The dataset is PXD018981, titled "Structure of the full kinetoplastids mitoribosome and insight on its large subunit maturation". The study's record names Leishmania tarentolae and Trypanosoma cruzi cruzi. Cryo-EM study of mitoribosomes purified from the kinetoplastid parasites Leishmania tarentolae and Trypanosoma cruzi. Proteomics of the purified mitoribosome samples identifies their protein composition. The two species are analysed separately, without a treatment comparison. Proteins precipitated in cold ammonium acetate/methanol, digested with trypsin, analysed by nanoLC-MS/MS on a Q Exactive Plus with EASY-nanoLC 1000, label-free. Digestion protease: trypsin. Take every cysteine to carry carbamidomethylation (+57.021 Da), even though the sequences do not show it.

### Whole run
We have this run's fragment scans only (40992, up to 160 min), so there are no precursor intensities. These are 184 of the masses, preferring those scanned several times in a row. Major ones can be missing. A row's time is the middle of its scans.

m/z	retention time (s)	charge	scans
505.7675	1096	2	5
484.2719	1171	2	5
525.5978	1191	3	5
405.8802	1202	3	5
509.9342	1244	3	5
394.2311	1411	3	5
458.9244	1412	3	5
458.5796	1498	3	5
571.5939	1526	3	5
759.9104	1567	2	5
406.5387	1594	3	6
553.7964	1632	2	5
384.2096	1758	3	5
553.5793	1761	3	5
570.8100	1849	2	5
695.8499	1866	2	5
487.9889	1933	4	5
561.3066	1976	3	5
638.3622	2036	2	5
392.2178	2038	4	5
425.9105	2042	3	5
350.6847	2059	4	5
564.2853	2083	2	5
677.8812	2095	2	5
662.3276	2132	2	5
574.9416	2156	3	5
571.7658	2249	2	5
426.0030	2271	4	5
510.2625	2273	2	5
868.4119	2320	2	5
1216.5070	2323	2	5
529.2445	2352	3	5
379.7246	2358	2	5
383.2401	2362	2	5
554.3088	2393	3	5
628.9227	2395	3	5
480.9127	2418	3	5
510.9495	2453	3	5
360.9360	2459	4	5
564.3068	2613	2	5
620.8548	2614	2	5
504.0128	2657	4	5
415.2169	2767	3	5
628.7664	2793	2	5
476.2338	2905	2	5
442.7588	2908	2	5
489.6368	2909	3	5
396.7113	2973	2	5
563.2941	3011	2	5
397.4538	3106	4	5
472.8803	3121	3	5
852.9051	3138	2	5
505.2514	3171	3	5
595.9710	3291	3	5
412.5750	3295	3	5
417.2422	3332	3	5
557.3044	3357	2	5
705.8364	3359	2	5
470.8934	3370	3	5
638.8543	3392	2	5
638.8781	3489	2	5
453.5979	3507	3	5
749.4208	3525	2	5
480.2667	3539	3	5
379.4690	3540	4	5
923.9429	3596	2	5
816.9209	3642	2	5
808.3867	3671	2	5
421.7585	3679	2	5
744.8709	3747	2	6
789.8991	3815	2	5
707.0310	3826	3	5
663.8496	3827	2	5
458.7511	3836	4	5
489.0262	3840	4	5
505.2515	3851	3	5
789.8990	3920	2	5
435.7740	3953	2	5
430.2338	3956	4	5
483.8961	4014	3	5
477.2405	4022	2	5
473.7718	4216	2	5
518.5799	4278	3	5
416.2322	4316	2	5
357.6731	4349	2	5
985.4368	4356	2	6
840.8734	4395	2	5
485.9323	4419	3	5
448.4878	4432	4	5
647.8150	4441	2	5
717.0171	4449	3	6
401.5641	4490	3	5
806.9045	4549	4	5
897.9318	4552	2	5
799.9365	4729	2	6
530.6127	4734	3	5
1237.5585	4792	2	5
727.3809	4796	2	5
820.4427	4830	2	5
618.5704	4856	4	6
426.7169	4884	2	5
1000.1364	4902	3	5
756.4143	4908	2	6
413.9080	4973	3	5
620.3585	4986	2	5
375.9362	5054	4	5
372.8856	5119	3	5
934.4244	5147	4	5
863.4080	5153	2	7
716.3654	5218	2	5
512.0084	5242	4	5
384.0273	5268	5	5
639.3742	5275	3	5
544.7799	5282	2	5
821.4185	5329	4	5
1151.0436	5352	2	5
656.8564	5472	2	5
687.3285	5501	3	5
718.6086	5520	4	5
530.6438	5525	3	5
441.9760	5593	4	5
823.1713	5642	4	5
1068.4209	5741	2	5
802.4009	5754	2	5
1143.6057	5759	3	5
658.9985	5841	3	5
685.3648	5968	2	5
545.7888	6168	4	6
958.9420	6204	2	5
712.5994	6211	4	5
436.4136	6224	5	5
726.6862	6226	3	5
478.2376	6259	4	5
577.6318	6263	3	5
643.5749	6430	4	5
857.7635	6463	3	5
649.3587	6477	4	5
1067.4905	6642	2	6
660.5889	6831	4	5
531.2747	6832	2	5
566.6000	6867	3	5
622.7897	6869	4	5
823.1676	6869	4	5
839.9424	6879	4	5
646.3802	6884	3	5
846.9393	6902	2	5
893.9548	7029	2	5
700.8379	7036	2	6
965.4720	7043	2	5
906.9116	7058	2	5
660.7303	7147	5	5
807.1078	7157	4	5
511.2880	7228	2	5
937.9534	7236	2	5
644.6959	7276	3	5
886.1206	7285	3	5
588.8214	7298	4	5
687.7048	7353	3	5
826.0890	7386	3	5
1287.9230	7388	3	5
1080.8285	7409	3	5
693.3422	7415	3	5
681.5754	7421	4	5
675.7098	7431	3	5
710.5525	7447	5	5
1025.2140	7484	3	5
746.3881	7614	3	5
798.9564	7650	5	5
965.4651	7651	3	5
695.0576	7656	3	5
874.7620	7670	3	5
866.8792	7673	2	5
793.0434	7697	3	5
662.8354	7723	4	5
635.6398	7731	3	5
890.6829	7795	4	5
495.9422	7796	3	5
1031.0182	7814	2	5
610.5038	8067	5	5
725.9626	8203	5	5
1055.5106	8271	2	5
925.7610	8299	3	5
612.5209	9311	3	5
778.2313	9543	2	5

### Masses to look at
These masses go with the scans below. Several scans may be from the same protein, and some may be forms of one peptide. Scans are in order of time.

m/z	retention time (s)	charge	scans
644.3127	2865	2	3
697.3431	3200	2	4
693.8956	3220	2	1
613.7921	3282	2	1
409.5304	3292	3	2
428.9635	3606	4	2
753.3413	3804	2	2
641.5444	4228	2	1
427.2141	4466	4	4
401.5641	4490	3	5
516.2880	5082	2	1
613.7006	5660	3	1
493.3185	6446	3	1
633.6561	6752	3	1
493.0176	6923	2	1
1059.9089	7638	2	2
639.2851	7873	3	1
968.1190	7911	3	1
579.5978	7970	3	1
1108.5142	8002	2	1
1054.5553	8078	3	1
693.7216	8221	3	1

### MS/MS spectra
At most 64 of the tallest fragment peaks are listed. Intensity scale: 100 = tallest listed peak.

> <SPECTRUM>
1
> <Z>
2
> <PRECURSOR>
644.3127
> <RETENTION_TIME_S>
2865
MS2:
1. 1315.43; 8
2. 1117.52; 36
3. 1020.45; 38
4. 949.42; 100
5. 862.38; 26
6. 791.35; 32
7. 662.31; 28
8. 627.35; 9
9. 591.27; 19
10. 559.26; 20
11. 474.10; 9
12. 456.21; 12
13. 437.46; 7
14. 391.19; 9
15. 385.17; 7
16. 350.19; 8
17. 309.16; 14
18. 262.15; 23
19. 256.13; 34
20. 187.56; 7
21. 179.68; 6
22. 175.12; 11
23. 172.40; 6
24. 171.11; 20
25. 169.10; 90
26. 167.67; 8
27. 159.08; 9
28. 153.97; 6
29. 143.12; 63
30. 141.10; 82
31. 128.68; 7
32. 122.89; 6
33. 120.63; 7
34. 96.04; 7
Leading candidate: AVPASAEAAEESR
Assignment confidence: 99%
Protein: tRNA pseudouridine synthase A, putative (LtaPh_3616500, A0A640KVS2)
Identified fragments: 141.10 (int. PA-CO), 143.12 (a2), 159.08 (int. AS), 169.10 (int. PA), 171.11 (b2), 175.12 (y1), 256.13 (int. PAS), 262.15 (y2), 391.19 (y3), 456.21 (int. PASAE), 559.26 (y11^2+), 591.27 (y5), 662.31 (y6), 791.35 (y7), 862.38 (y8), 949.42 (y9), 1020.45 (y10), 1117.52 (y11)

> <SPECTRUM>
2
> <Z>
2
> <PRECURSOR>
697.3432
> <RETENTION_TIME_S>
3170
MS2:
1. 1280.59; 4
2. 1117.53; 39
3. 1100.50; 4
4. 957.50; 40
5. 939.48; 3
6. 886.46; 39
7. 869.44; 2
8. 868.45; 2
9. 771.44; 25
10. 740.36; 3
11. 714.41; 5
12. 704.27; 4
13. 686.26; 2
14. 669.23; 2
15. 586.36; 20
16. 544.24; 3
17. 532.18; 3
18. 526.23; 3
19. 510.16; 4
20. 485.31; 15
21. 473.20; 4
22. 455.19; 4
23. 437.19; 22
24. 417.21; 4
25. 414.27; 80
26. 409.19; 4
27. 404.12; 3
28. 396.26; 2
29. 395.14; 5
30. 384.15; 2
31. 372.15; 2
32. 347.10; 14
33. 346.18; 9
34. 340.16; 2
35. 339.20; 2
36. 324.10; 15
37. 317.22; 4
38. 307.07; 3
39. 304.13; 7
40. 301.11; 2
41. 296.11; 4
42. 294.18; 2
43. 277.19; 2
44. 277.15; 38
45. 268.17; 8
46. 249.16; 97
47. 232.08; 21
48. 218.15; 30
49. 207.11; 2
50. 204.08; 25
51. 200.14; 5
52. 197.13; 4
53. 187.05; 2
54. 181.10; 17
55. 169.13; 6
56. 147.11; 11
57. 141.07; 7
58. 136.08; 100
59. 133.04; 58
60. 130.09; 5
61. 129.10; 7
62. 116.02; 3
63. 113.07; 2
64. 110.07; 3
Leading candidate: unidentified

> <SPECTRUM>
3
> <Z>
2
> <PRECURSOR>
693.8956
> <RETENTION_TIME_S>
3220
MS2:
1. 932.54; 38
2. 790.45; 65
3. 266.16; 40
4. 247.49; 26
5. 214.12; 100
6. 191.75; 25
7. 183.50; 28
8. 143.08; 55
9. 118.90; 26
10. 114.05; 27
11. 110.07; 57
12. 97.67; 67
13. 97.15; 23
Leading candidate: AAALQAAPAPLQHK
Assignment confidence: 90%
Protein: tRNA pseudouridine synthase A, putative (LtaPh_3616500, A0A640KVS2)
Identified fragments: 110.07 (immonium H), 143.08 (b2), 214.12 (b3), 266.16 (y2-H2O), 790.45 (y7), 932.54 (y9)

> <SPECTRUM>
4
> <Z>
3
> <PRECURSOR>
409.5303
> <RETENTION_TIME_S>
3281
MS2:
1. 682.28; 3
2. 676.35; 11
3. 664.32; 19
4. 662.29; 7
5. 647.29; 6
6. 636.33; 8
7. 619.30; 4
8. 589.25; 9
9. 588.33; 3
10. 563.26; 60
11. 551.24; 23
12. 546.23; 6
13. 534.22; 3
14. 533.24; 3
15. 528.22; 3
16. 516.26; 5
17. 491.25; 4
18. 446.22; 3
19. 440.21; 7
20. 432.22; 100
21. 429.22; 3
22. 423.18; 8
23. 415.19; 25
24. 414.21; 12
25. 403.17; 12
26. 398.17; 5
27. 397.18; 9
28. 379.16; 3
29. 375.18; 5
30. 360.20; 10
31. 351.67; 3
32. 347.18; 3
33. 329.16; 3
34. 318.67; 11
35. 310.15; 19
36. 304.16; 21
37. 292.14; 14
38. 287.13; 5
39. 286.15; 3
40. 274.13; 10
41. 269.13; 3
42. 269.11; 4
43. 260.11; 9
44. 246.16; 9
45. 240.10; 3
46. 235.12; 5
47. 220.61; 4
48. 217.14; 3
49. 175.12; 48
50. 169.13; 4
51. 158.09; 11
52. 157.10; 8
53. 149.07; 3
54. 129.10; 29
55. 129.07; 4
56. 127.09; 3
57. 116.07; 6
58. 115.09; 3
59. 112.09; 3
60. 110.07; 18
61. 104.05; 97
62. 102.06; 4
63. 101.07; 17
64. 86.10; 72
Leading candidate: GPHMQLMQER
Assignment confidence: 99%
Protein: Uncharacterized protein (C3747_211g30, A0A2V2VUA8, Trypanosoma cruzi)
Identified fragments: 86.10 (immonium L/I), 101.07 (immonium Q), 102.06 (immonium E), 104.05 (immonium M), 110.07 (immonium H), 112.09 (immonium R-NH3), 127.09 (a2), 158.09 (y1-NH3), 175.12 (y1), 235.12 (int. PH), 260.11 (int. MQ), 269.11 (int. HM), 274.13 (b3-H2O), 286.15 (y2-H2O), 287.13 (y2-NH3), 292.14 (b3), 304.16 (y2), 414.21 (y3-H2O), 415.19 (y3-NH3), 423.18 (b4), 432.22 (y3), 534.22 (b5-NH3), 546.23 (y4-NH3), 551.24 (b5), 563.26 (y4), 636.33 (a6), 647.29 (b6-NH3), 664.32 (b6), 676.35 (y5)

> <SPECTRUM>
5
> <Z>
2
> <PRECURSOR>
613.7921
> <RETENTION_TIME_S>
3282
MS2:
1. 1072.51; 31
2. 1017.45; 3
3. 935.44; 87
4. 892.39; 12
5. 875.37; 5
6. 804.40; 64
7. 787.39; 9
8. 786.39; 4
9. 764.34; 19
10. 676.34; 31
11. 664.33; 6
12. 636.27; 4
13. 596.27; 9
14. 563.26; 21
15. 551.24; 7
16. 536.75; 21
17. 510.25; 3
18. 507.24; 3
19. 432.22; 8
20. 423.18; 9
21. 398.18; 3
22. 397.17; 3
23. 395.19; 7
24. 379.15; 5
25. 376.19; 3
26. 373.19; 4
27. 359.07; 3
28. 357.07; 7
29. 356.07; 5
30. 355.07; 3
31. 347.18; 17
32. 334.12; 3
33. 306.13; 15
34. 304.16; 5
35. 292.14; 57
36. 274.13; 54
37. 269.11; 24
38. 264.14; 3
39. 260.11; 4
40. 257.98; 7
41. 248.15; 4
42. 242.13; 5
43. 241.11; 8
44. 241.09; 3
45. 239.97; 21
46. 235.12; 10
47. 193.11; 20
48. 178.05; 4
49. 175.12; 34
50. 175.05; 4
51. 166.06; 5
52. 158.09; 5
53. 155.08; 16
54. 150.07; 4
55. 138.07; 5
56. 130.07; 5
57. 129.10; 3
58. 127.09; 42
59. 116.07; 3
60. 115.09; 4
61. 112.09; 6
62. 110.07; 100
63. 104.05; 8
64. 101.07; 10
The same neutral mass as scan 4, at another charge and at about the same time. Recurring here: that scan's b4, b5, b6, y1, y2, y3, y4 and y5.
Leading candidate: GPHMQLMQER
Assignment confidence: 99%
Protein: Uncharacterized protein (C3747_211g30, A0A2V2VUA8, Trypanosoma cruzi)
Identified fragments: 101.07 (immonium Q), 104.05 (immonium M), 110.07 (immonium H), 112.09 (immonium R-NH3), 127.09 (a2), 155.08 (b2), 158.09 (y1-NH3), 175.12 (y1), 235.12 (int. PH), 241.11 (int. HM-CO), 260.11 (int. MQ), 264.14 (a3), 269.11 (int. HM), 274.13 (b3-H2O), 292.14 (b3), 304.16 (y2), 373.19 (int. MQL), 395.19 (a4), 397.17 (int. HMQ), 423.18 (b4), 432.22 (y3), 510.25 (int. HMQL), 536.75 (y8^2+), 551.24 (b5), 563.26 (y4), 664.33 (b6), 676.34 (y5), 786.39 (y6-H2O), 804.40 (y6), 935.44 (y7), 1072.51 (y8)

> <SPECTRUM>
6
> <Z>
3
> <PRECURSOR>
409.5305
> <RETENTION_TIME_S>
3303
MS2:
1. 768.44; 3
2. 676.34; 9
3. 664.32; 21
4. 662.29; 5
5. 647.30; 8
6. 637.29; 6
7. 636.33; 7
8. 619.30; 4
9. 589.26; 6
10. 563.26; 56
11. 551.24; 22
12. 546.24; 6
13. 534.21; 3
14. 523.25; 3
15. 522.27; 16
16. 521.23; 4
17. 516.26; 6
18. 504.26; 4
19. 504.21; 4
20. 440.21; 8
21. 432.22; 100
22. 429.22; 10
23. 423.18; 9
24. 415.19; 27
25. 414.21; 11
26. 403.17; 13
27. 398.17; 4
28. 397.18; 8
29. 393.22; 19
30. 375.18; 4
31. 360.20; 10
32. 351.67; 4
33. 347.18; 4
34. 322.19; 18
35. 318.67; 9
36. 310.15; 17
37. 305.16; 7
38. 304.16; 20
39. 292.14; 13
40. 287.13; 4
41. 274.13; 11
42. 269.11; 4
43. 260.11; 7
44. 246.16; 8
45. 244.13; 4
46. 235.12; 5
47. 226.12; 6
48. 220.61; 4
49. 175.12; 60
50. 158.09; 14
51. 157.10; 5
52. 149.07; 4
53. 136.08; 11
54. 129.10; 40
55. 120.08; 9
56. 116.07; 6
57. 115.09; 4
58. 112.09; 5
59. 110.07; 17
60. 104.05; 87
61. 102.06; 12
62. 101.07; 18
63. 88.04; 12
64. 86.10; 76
The same neutral mass as scan 5, in a different charge state and at about the same time. The peaks in common include that scan's b4, b5, b6, y1, y2, y3, y4 and y5.
Leading candidate: GPHMQLMQER
Assignment confidence: 99%
Protein: Uncharacterized protein (C3747_211g30, A0A2V2VUA8, Trypanosoma cruzi)
Identified fragments: 86.10 (immonium L/I), 101.07 (immonium Q), 102.06 (immonium E), 104.05 (immonium M), 110.07 (immonium H), 112.09 (immonium R-NH3), 158.09 (y1-NH3), 175.12 (y1), 235.12 (int. PH), 260.11 (int. MQ), 269.11 (int. HM), 274.13 (b3-H2O), 287.13 (y2-NH3), 292.14 (b3), 304.16 (y2), 414.21 (y3-H2O), 415.19 (y3-NH3), 423.18 (b4), 432.22 (y3), 534.21 (b5-NH3), 546.24 (y4-NH3), 551.24 (b5), 563.26 (y4), 636.33 (a6), 647.30 (b6-NH3), 664.32 (b6), 676.34 (y5)
Another precursor seems to contribute: DKYNADEAFR (3+), giving 244.13 (b2), 322.19 (y2), 393.22 (y3), 521.23 (b4), 522.27 (y4), 637.29 (y5)

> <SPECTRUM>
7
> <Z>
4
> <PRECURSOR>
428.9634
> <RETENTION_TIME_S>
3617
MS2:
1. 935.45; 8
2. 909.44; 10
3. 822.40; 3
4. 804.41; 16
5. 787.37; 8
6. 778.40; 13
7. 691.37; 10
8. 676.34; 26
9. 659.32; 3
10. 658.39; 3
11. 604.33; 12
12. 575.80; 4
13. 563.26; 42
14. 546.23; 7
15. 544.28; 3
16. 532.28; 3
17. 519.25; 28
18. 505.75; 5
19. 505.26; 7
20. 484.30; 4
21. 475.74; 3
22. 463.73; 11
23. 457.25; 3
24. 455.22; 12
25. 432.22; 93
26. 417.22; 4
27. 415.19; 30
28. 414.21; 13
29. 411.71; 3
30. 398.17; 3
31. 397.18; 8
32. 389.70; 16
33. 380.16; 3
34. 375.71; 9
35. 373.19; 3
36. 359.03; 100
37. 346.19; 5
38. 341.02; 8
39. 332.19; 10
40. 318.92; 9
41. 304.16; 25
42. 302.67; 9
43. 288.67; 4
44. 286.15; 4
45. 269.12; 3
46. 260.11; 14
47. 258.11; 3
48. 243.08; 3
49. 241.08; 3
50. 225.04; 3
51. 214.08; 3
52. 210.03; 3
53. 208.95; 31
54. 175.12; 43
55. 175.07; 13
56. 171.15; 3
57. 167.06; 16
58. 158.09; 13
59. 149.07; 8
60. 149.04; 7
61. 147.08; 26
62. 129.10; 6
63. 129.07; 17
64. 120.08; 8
Relative to scan 6, this peptide measures about 486.25 Da heavier. Shared peaks include scan 6's y1, y2, y3, y4 and y5. Shifted by that mass: scan 6's b3 to 778.40 (b8 here), b4 to 909.44 (b9 here).
Leading candidate: SSGVRGPHMQLMQER
Assignment confidence: 99%
Protein: Uncharacterized protein (C3747_211g30, A0A2V2VUA8, Trypanosoma cruzi)
Identified fragments: 147.08 (a2), 158.09 (y1-NH3), 175.07 (b2), 175.12 (y1), 214.08 (b3-H2O), 258.11 (int. QE), 260.11 (int. MQ), 286.15 (y2-H2O), 304.16 (y2), 373.19 (int. MQL), 389.70 (b8^2+), 414.21 (y3-H2O), 415.19 (y3-NH3), 432.22 (y3), 455.22 (b9^2+), 519.25 (b10^2+), 544.28 (b6), 546.23 (y4-NH3), 563.26 (y4), 575.80 (b11^2+), 659.32 (y5-NH3), 676.34 (y5), 778.40 (b8), 787.37 (y6-NH3), 804.41 (y6), 909.44 (b9), 935.45 (y7)

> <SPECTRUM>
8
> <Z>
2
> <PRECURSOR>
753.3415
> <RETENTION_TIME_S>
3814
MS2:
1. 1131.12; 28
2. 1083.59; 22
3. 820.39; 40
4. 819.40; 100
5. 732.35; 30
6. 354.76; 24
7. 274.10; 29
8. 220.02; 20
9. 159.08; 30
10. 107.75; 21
Leading candidate: TGDDANISAEEVER
Assignment confidence: 90%
Protein: tRNA pseudouridine synthase A, putative (LtaPh_3616500, A0A640KVS2)
Identified fragments: 159.08 (b2), 274.10 (b3), 732.35 (y6), 819.40 (y7)

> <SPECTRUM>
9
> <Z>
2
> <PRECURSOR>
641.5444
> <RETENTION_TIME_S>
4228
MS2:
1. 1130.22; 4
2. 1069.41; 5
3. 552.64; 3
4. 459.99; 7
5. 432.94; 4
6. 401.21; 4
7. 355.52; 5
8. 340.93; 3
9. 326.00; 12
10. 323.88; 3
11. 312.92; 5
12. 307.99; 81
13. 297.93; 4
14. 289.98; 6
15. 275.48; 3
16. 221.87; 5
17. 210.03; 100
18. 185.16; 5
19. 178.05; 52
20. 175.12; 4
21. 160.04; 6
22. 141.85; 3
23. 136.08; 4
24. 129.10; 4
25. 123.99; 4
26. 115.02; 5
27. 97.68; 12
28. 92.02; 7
Leading candidate: unknown

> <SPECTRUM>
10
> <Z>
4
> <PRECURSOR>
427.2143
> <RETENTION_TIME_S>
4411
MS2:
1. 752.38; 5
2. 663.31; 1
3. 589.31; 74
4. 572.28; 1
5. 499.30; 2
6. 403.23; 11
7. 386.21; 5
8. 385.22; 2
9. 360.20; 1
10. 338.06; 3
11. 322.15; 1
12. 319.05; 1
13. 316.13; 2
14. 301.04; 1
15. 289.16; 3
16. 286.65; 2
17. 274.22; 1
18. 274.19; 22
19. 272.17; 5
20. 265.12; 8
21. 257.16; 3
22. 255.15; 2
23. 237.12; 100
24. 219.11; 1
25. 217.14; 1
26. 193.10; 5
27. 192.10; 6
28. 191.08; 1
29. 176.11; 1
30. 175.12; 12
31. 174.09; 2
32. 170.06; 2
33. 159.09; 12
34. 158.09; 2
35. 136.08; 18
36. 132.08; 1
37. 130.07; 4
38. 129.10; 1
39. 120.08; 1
Leading candidate: TRHHMMLDGQINPR
Assignment confidence: 90%
Protein: Putative thiosulfate sulfurtransferase, mitochondrial (C4B63_18g165, A0A2V2VMV5, Trypanosoma cruzi)
Identified fragments: 158.09 (y1-NH3), 175.12 (y1), 255.15 (y2-NH3), 272.17 (y2), 386.21 (y3), 499.30 (y4), 663.31 (b5)

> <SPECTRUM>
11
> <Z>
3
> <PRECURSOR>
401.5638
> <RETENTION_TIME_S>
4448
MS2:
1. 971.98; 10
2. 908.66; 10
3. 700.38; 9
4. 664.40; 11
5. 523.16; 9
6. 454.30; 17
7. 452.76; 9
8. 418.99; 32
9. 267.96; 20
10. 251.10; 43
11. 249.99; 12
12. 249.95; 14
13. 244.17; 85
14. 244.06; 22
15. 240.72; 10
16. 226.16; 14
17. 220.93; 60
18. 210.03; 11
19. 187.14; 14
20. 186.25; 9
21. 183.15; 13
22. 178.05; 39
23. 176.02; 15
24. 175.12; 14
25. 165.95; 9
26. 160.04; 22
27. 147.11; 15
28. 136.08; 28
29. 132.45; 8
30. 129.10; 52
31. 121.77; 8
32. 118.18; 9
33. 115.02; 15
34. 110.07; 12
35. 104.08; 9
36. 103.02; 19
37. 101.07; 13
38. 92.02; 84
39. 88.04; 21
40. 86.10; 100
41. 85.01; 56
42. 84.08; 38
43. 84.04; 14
Leading candidate: unknown

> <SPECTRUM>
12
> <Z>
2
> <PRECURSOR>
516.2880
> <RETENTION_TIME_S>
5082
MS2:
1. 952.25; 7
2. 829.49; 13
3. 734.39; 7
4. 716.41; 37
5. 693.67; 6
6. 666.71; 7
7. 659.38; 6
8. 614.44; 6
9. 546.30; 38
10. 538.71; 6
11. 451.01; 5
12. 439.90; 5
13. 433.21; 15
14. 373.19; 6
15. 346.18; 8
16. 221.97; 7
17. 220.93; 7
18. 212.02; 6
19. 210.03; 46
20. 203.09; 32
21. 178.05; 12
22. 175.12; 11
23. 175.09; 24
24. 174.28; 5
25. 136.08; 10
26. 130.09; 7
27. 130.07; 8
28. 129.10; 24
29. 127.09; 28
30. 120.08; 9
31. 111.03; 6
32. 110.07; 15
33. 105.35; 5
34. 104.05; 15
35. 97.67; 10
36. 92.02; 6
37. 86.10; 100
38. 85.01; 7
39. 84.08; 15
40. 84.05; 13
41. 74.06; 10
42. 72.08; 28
Leading candidate: AMIGIISGGGR
Assignment confidence: 99%
Protein: 60S ribosomal protein L2, putative (LtaPh_3240721, A0A640KW35)
Identified fragments: 86.10 (immonium L/I), 104.05 (immonium M), 175.09 (a2), 175.12 (y1), 203.09 (b2), 346.18 (y4), 373.19 (b4), 433.21 (y5), 546.30 (y6), 659.38 (y7), 716.41 (y8), 829.49 (y9)

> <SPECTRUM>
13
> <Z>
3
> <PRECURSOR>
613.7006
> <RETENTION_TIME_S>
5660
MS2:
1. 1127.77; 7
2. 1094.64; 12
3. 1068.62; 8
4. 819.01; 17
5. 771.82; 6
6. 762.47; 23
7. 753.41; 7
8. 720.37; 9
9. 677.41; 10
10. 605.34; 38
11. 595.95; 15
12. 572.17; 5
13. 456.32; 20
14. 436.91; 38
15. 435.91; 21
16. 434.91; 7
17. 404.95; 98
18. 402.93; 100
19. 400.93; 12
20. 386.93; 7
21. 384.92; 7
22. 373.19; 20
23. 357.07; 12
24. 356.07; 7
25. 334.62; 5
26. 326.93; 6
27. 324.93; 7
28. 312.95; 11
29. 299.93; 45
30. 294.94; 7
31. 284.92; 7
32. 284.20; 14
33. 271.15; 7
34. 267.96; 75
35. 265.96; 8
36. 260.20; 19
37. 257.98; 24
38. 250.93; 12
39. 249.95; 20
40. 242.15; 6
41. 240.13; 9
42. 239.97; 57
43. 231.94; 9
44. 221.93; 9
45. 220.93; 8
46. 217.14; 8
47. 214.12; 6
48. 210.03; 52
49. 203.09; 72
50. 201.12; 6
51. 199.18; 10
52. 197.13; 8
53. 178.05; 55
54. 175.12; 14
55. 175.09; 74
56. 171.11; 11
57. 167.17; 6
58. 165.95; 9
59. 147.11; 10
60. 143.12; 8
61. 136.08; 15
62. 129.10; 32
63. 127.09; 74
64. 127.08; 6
Leading candidate: AMIGIISGGGRIEKPVLK
Assignment confidence: 90%
Protein: 60S ribosomal protein L2, putative (LtaPh_3240721, A0A640KW35)
Identified fragments: 129.10 (y1-H2O), 147.11 (y1), 175.09 (a2), 203.09 (b2), 260.20 (y2), 284.20 (y5-NH3^2+), 373.19 (b4), 456.32 (y4), 677.41 (y13^2+), 762.47 (y15^2+), 819.01 (y16^2+)

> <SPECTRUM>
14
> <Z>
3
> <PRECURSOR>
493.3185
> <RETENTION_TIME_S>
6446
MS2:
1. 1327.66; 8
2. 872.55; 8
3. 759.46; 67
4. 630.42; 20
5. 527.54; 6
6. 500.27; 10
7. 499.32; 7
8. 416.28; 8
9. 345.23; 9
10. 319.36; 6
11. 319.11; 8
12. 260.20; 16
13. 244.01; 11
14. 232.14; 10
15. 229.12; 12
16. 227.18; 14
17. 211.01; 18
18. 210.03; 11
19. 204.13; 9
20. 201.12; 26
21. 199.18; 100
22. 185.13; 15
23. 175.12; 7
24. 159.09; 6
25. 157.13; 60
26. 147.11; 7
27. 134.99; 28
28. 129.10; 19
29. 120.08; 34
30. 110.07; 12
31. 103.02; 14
Leading candidate: not identified

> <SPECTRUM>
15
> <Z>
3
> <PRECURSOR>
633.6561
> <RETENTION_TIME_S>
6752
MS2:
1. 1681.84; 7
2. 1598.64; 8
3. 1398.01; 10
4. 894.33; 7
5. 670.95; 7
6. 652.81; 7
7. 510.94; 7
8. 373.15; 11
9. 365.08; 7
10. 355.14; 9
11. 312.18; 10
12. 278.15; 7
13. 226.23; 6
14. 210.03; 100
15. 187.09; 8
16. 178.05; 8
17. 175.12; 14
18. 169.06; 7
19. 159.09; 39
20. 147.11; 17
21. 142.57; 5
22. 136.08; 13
Leading candidate: no confident match

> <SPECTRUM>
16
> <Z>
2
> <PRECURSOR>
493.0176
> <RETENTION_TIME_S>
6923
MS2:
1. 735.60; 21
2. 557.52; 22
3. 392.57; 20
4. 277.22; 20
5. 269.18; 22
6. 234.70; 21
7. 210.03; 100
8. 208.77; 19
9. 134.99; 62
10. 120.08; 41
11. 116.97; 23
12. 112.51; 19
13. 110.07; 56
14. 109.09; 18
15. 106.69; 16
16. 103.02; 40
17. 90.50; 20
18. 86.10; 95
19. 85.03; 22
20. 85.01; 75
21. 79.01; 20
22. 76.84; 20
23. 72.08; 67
Leading candidate: unassigned

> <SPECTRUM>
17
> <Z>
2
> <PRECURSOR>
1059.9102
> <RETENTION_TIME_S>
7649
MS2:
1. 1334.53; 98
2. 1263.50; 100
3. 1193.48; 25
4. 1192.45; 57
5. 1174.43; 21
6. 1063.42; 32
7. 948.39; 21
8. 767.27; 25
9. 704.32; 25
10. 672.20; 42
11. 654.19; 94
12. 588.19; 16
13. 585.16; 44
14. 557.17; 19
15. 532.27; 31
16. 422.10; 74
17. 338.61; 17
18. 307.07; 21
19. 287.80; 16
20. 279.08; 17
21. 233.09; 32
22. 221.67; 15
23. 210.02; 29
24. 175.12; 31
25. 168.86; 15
Leading candidate: no reliable match

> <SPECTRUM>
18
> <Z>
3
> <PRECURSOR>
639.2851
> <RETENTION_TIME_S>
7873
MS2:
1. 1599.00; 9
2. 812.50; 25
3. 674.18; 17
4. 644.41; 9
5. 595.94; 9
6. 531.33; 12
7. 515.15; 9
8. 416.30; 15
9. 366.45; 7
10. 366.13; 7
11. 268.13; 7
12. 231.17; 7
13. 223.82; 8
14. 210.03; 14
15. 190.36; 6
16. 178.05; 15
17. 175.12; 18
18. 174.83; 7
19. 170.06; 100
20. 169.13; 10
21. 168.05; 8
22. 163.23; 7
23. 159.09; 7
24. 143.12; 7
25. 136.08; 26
Leading candidate: unknown

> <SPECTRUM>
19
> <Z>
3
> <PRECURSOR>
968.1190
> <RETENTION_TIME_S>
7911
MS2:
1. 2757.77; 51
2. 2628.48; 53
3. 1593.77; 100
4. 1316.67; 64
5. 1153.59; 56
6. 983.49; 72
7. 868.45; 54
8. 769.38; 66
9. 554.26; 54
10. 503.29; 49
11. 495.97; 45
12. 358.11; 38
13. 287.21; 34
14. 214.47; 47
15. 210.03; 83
Leading candidate: SAGTTTAGDVSCSIYNYAVDVHELQSR at M+1
Assignment confidence: 90%
Protein: Uncharacterized protein (LtaPh_1604200, A0A640KEA1)
Identified fragments: 503.29 (y4), 554.26 (int. IYNY), 769.38 (y6), 868.45 (y7), 983.49 (y8), 1153.59 (y10), 1316.67 (y11), 1593.77 (y13)

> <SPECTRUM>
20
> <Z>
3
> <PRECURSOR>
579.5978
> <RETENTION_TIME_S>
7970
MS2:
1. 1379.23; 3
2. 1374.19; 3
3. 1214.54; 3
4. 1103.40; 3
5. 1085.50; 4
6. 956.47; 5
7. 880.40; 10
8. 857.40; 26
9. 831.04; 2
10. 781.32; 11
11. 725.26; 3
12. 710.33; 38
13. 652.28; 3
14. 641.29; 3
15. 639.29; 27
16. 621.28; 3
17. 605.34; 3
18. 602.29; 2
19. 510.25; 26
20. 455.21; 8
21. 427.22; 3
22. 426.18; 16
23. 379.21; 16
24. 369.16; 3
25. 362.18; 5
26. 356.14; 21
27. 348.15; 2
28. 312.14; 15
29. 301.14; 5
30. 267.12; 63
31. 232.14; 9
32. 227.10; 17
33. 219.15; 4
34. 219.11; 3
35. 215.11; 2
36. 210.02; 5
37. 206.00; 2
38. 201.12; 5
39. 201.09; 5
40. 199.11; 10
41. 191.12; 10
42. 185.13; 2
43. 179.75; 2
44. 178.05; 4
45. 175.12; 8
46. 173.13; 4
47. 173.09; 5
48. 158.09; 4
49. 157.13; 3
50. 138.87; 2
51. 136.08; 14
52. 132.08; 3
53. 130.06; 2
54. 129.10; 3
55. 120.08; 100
Leading candidate: no peptide assigned

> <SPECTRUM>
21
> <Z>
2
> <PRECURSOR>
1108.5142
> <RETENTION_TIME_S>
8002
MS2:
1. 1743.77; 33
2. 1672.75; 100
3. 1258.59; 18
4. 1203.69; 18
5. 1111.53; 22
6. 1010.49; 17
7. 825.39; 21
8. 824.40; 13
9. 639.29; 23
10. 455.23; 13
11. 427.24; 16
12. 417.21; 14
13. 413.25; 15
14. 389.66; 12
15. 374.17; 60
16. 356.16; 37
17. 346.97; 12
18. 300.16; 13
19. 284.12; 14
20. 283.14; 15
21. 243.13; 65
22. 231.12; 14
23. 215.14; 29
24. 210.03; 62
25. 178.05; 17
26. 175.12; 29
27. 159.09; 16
Leading candidate: ELMVAPEGMFTGQSVFCGQK
Assignment confidence: 90%
Protein: 60S ribosomal protein L2, putative (LtaPh_3240721, A0A640KW35)
Identified fragments: 215.14 (a2), 231.12 (int. MV), 243.13 (b2), 284.12 (int. PEG), 356.16 (b3-H2O), 374.17 (b3), 455.23 (b4-H2O), 639.29 (y5), 825.39 (y7), 1010.49 (y9), 1111.53 (y10), 1258.59 (y11), 1672.75 (y15), 1743.77 (y16)

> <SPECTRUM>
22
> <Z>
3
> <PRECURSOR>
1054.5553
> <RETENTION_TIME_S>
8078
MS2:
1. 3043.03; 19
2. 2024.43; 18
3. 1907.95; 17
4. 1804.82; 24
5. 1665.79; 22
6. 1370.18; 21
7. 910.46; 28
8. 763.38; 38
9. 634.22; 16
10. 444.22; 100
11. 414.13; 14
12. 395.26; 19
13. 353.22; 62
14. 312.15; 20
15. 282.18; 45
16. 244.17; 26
Leading candidate: APLAIGNVLPLGQITEGCIVCNVEAKPGDR
Assignment confidence: 60%
Protein: 60S ribosomal protein L2, putative (LtaPh_3240721, A0A640KW35), if the peptide is right
Identified fragments: 282.18 (b3), 353.22 (b4), 444.22 (y4), 1804.82 (y16)

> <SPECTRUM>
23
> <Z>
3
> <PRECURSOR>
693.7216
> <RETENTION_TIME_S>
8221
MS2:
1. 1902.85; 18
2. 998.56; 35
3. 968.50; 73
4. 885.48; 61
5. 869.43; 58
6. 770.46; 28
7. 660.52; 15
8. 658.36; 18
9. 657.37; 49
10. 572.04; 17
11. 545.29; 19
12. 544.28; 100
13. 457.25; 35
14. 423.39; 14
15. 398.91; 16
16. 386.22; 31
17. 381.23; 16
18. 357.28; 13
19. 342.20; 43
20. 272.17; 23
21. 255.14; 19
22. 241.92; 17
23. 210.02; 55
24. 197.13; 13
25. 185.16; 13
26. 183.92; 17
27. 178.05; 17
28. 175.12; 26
Leading candidate: RIDPVGCAVLLDLLSANPR
Assignment confidence: 90%
Protein: Uncharacterized protein (LtaPh_0106900, A0A640K6Z6)
Identified fragments: 175.12 (y1), 197.13 (int. PV), 255.14 (y2-NH3), 272.17 (y2), 342.20 (int. LLD), 386.22 (y3), 457.25 (y4), 544.28 (y5), 657.37 (y6), 770.46 (y7), 869.43 (b8), 885.48 (y8), 968.50 (b9), 998.56 (y9)

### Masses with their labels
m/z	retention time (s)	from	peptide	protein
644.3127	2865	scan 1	AVPASAEAAEESR	tRNA pseudouridine synthase A, putative (A0A640KVS2)
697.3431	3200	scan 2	not assigned	-
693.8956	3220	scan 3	AAALQAAPAPLQHK	tRNA pseudouridine synthase A, putative (A0A640KVS2)
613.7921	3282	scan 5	GPHMQLMQER	Uncharacterized protein (A0A2V2VUA8)
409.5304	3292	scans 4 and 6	GPHMQLMQER	Uncharacterized protein (A0A2V2VUA8)
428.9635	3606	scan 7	SSGVRGPHMQLMQER	Uncharacterized protein (A0A2V2VUA8)
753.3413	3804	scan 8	TGDDANISAEEVER	tRNA pseudouridine synthase A, putative (A0A640KVS2)
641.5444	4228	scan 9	not assigned	-
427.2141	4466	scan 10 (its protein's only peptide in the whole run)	TRHHMMLDGQINPR	Putative thiosulfate sulfurtransferase, mitochondrial (A0A2V2VMV5) (rests on one peptide)
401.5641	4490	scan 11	not assigned	-
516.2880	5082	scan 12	AMIGIISGGGR	60S ribosomal protein L2, putative (A0A640KW35)
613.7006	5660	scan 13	AMIGIISGGGRIEKPVLK	60S ribosomal protein L2, putative (A0A640KW35)
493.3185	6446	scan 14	not assigned	-
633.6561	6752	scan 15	not assigned	-
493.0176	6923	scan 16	not assigned	-
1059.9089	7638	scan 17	not assigned	-
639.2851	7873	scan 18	not assigned	-
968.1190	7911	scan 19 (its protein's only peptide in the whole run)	SAGTTTAGDVSCSIYNYAVDVHELQSR at M+1	Uncharacterized protein (A0A640KEA1) (rests on one peptide)
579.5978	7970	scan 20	not assigned	-
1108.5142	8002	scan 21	ELMVAPEGMFTGQSVFCGQK	60S ribosomal protein L2, putative (A0A640KW35)
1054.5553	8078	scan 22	APLAIGNVLPLGQITEGCIVCNVEAKPGDR (uncertain)	60S ribosomal protein L2, putative (A0A640KW35), if the peptide is right
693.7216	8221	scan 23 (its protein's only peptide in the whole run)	RIDPVGCAVLLDLLSANPR	Uncharacterized protein (A0A640K6Z6) (rests on one peptide)

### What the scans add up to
- Scans 1, 3 and 8: 3 peptides of tRNA pseudouridine synthase A, putative (LtaPh_3616500, A0A640KVS2). These scans cover residues 303-315, 489-502 and 598-611 of its 977 residues.
- Scans 4, 5, 6 and 7: 2 peptides of Uncharacterized protein (C3747_211g30, A0A2V2VUA8, Trypanosoma cruzi). These scans cover residues 200-214 of its 245 residues.
- Scans 12, 13 and 21: 3 peptides of 60S ribosomal protein L2, putative (LtaPh_3240721, A0A640KW35). These scans cover residues 74-93 and 164-181 of its 260 residues. Scan 22 may belong here too.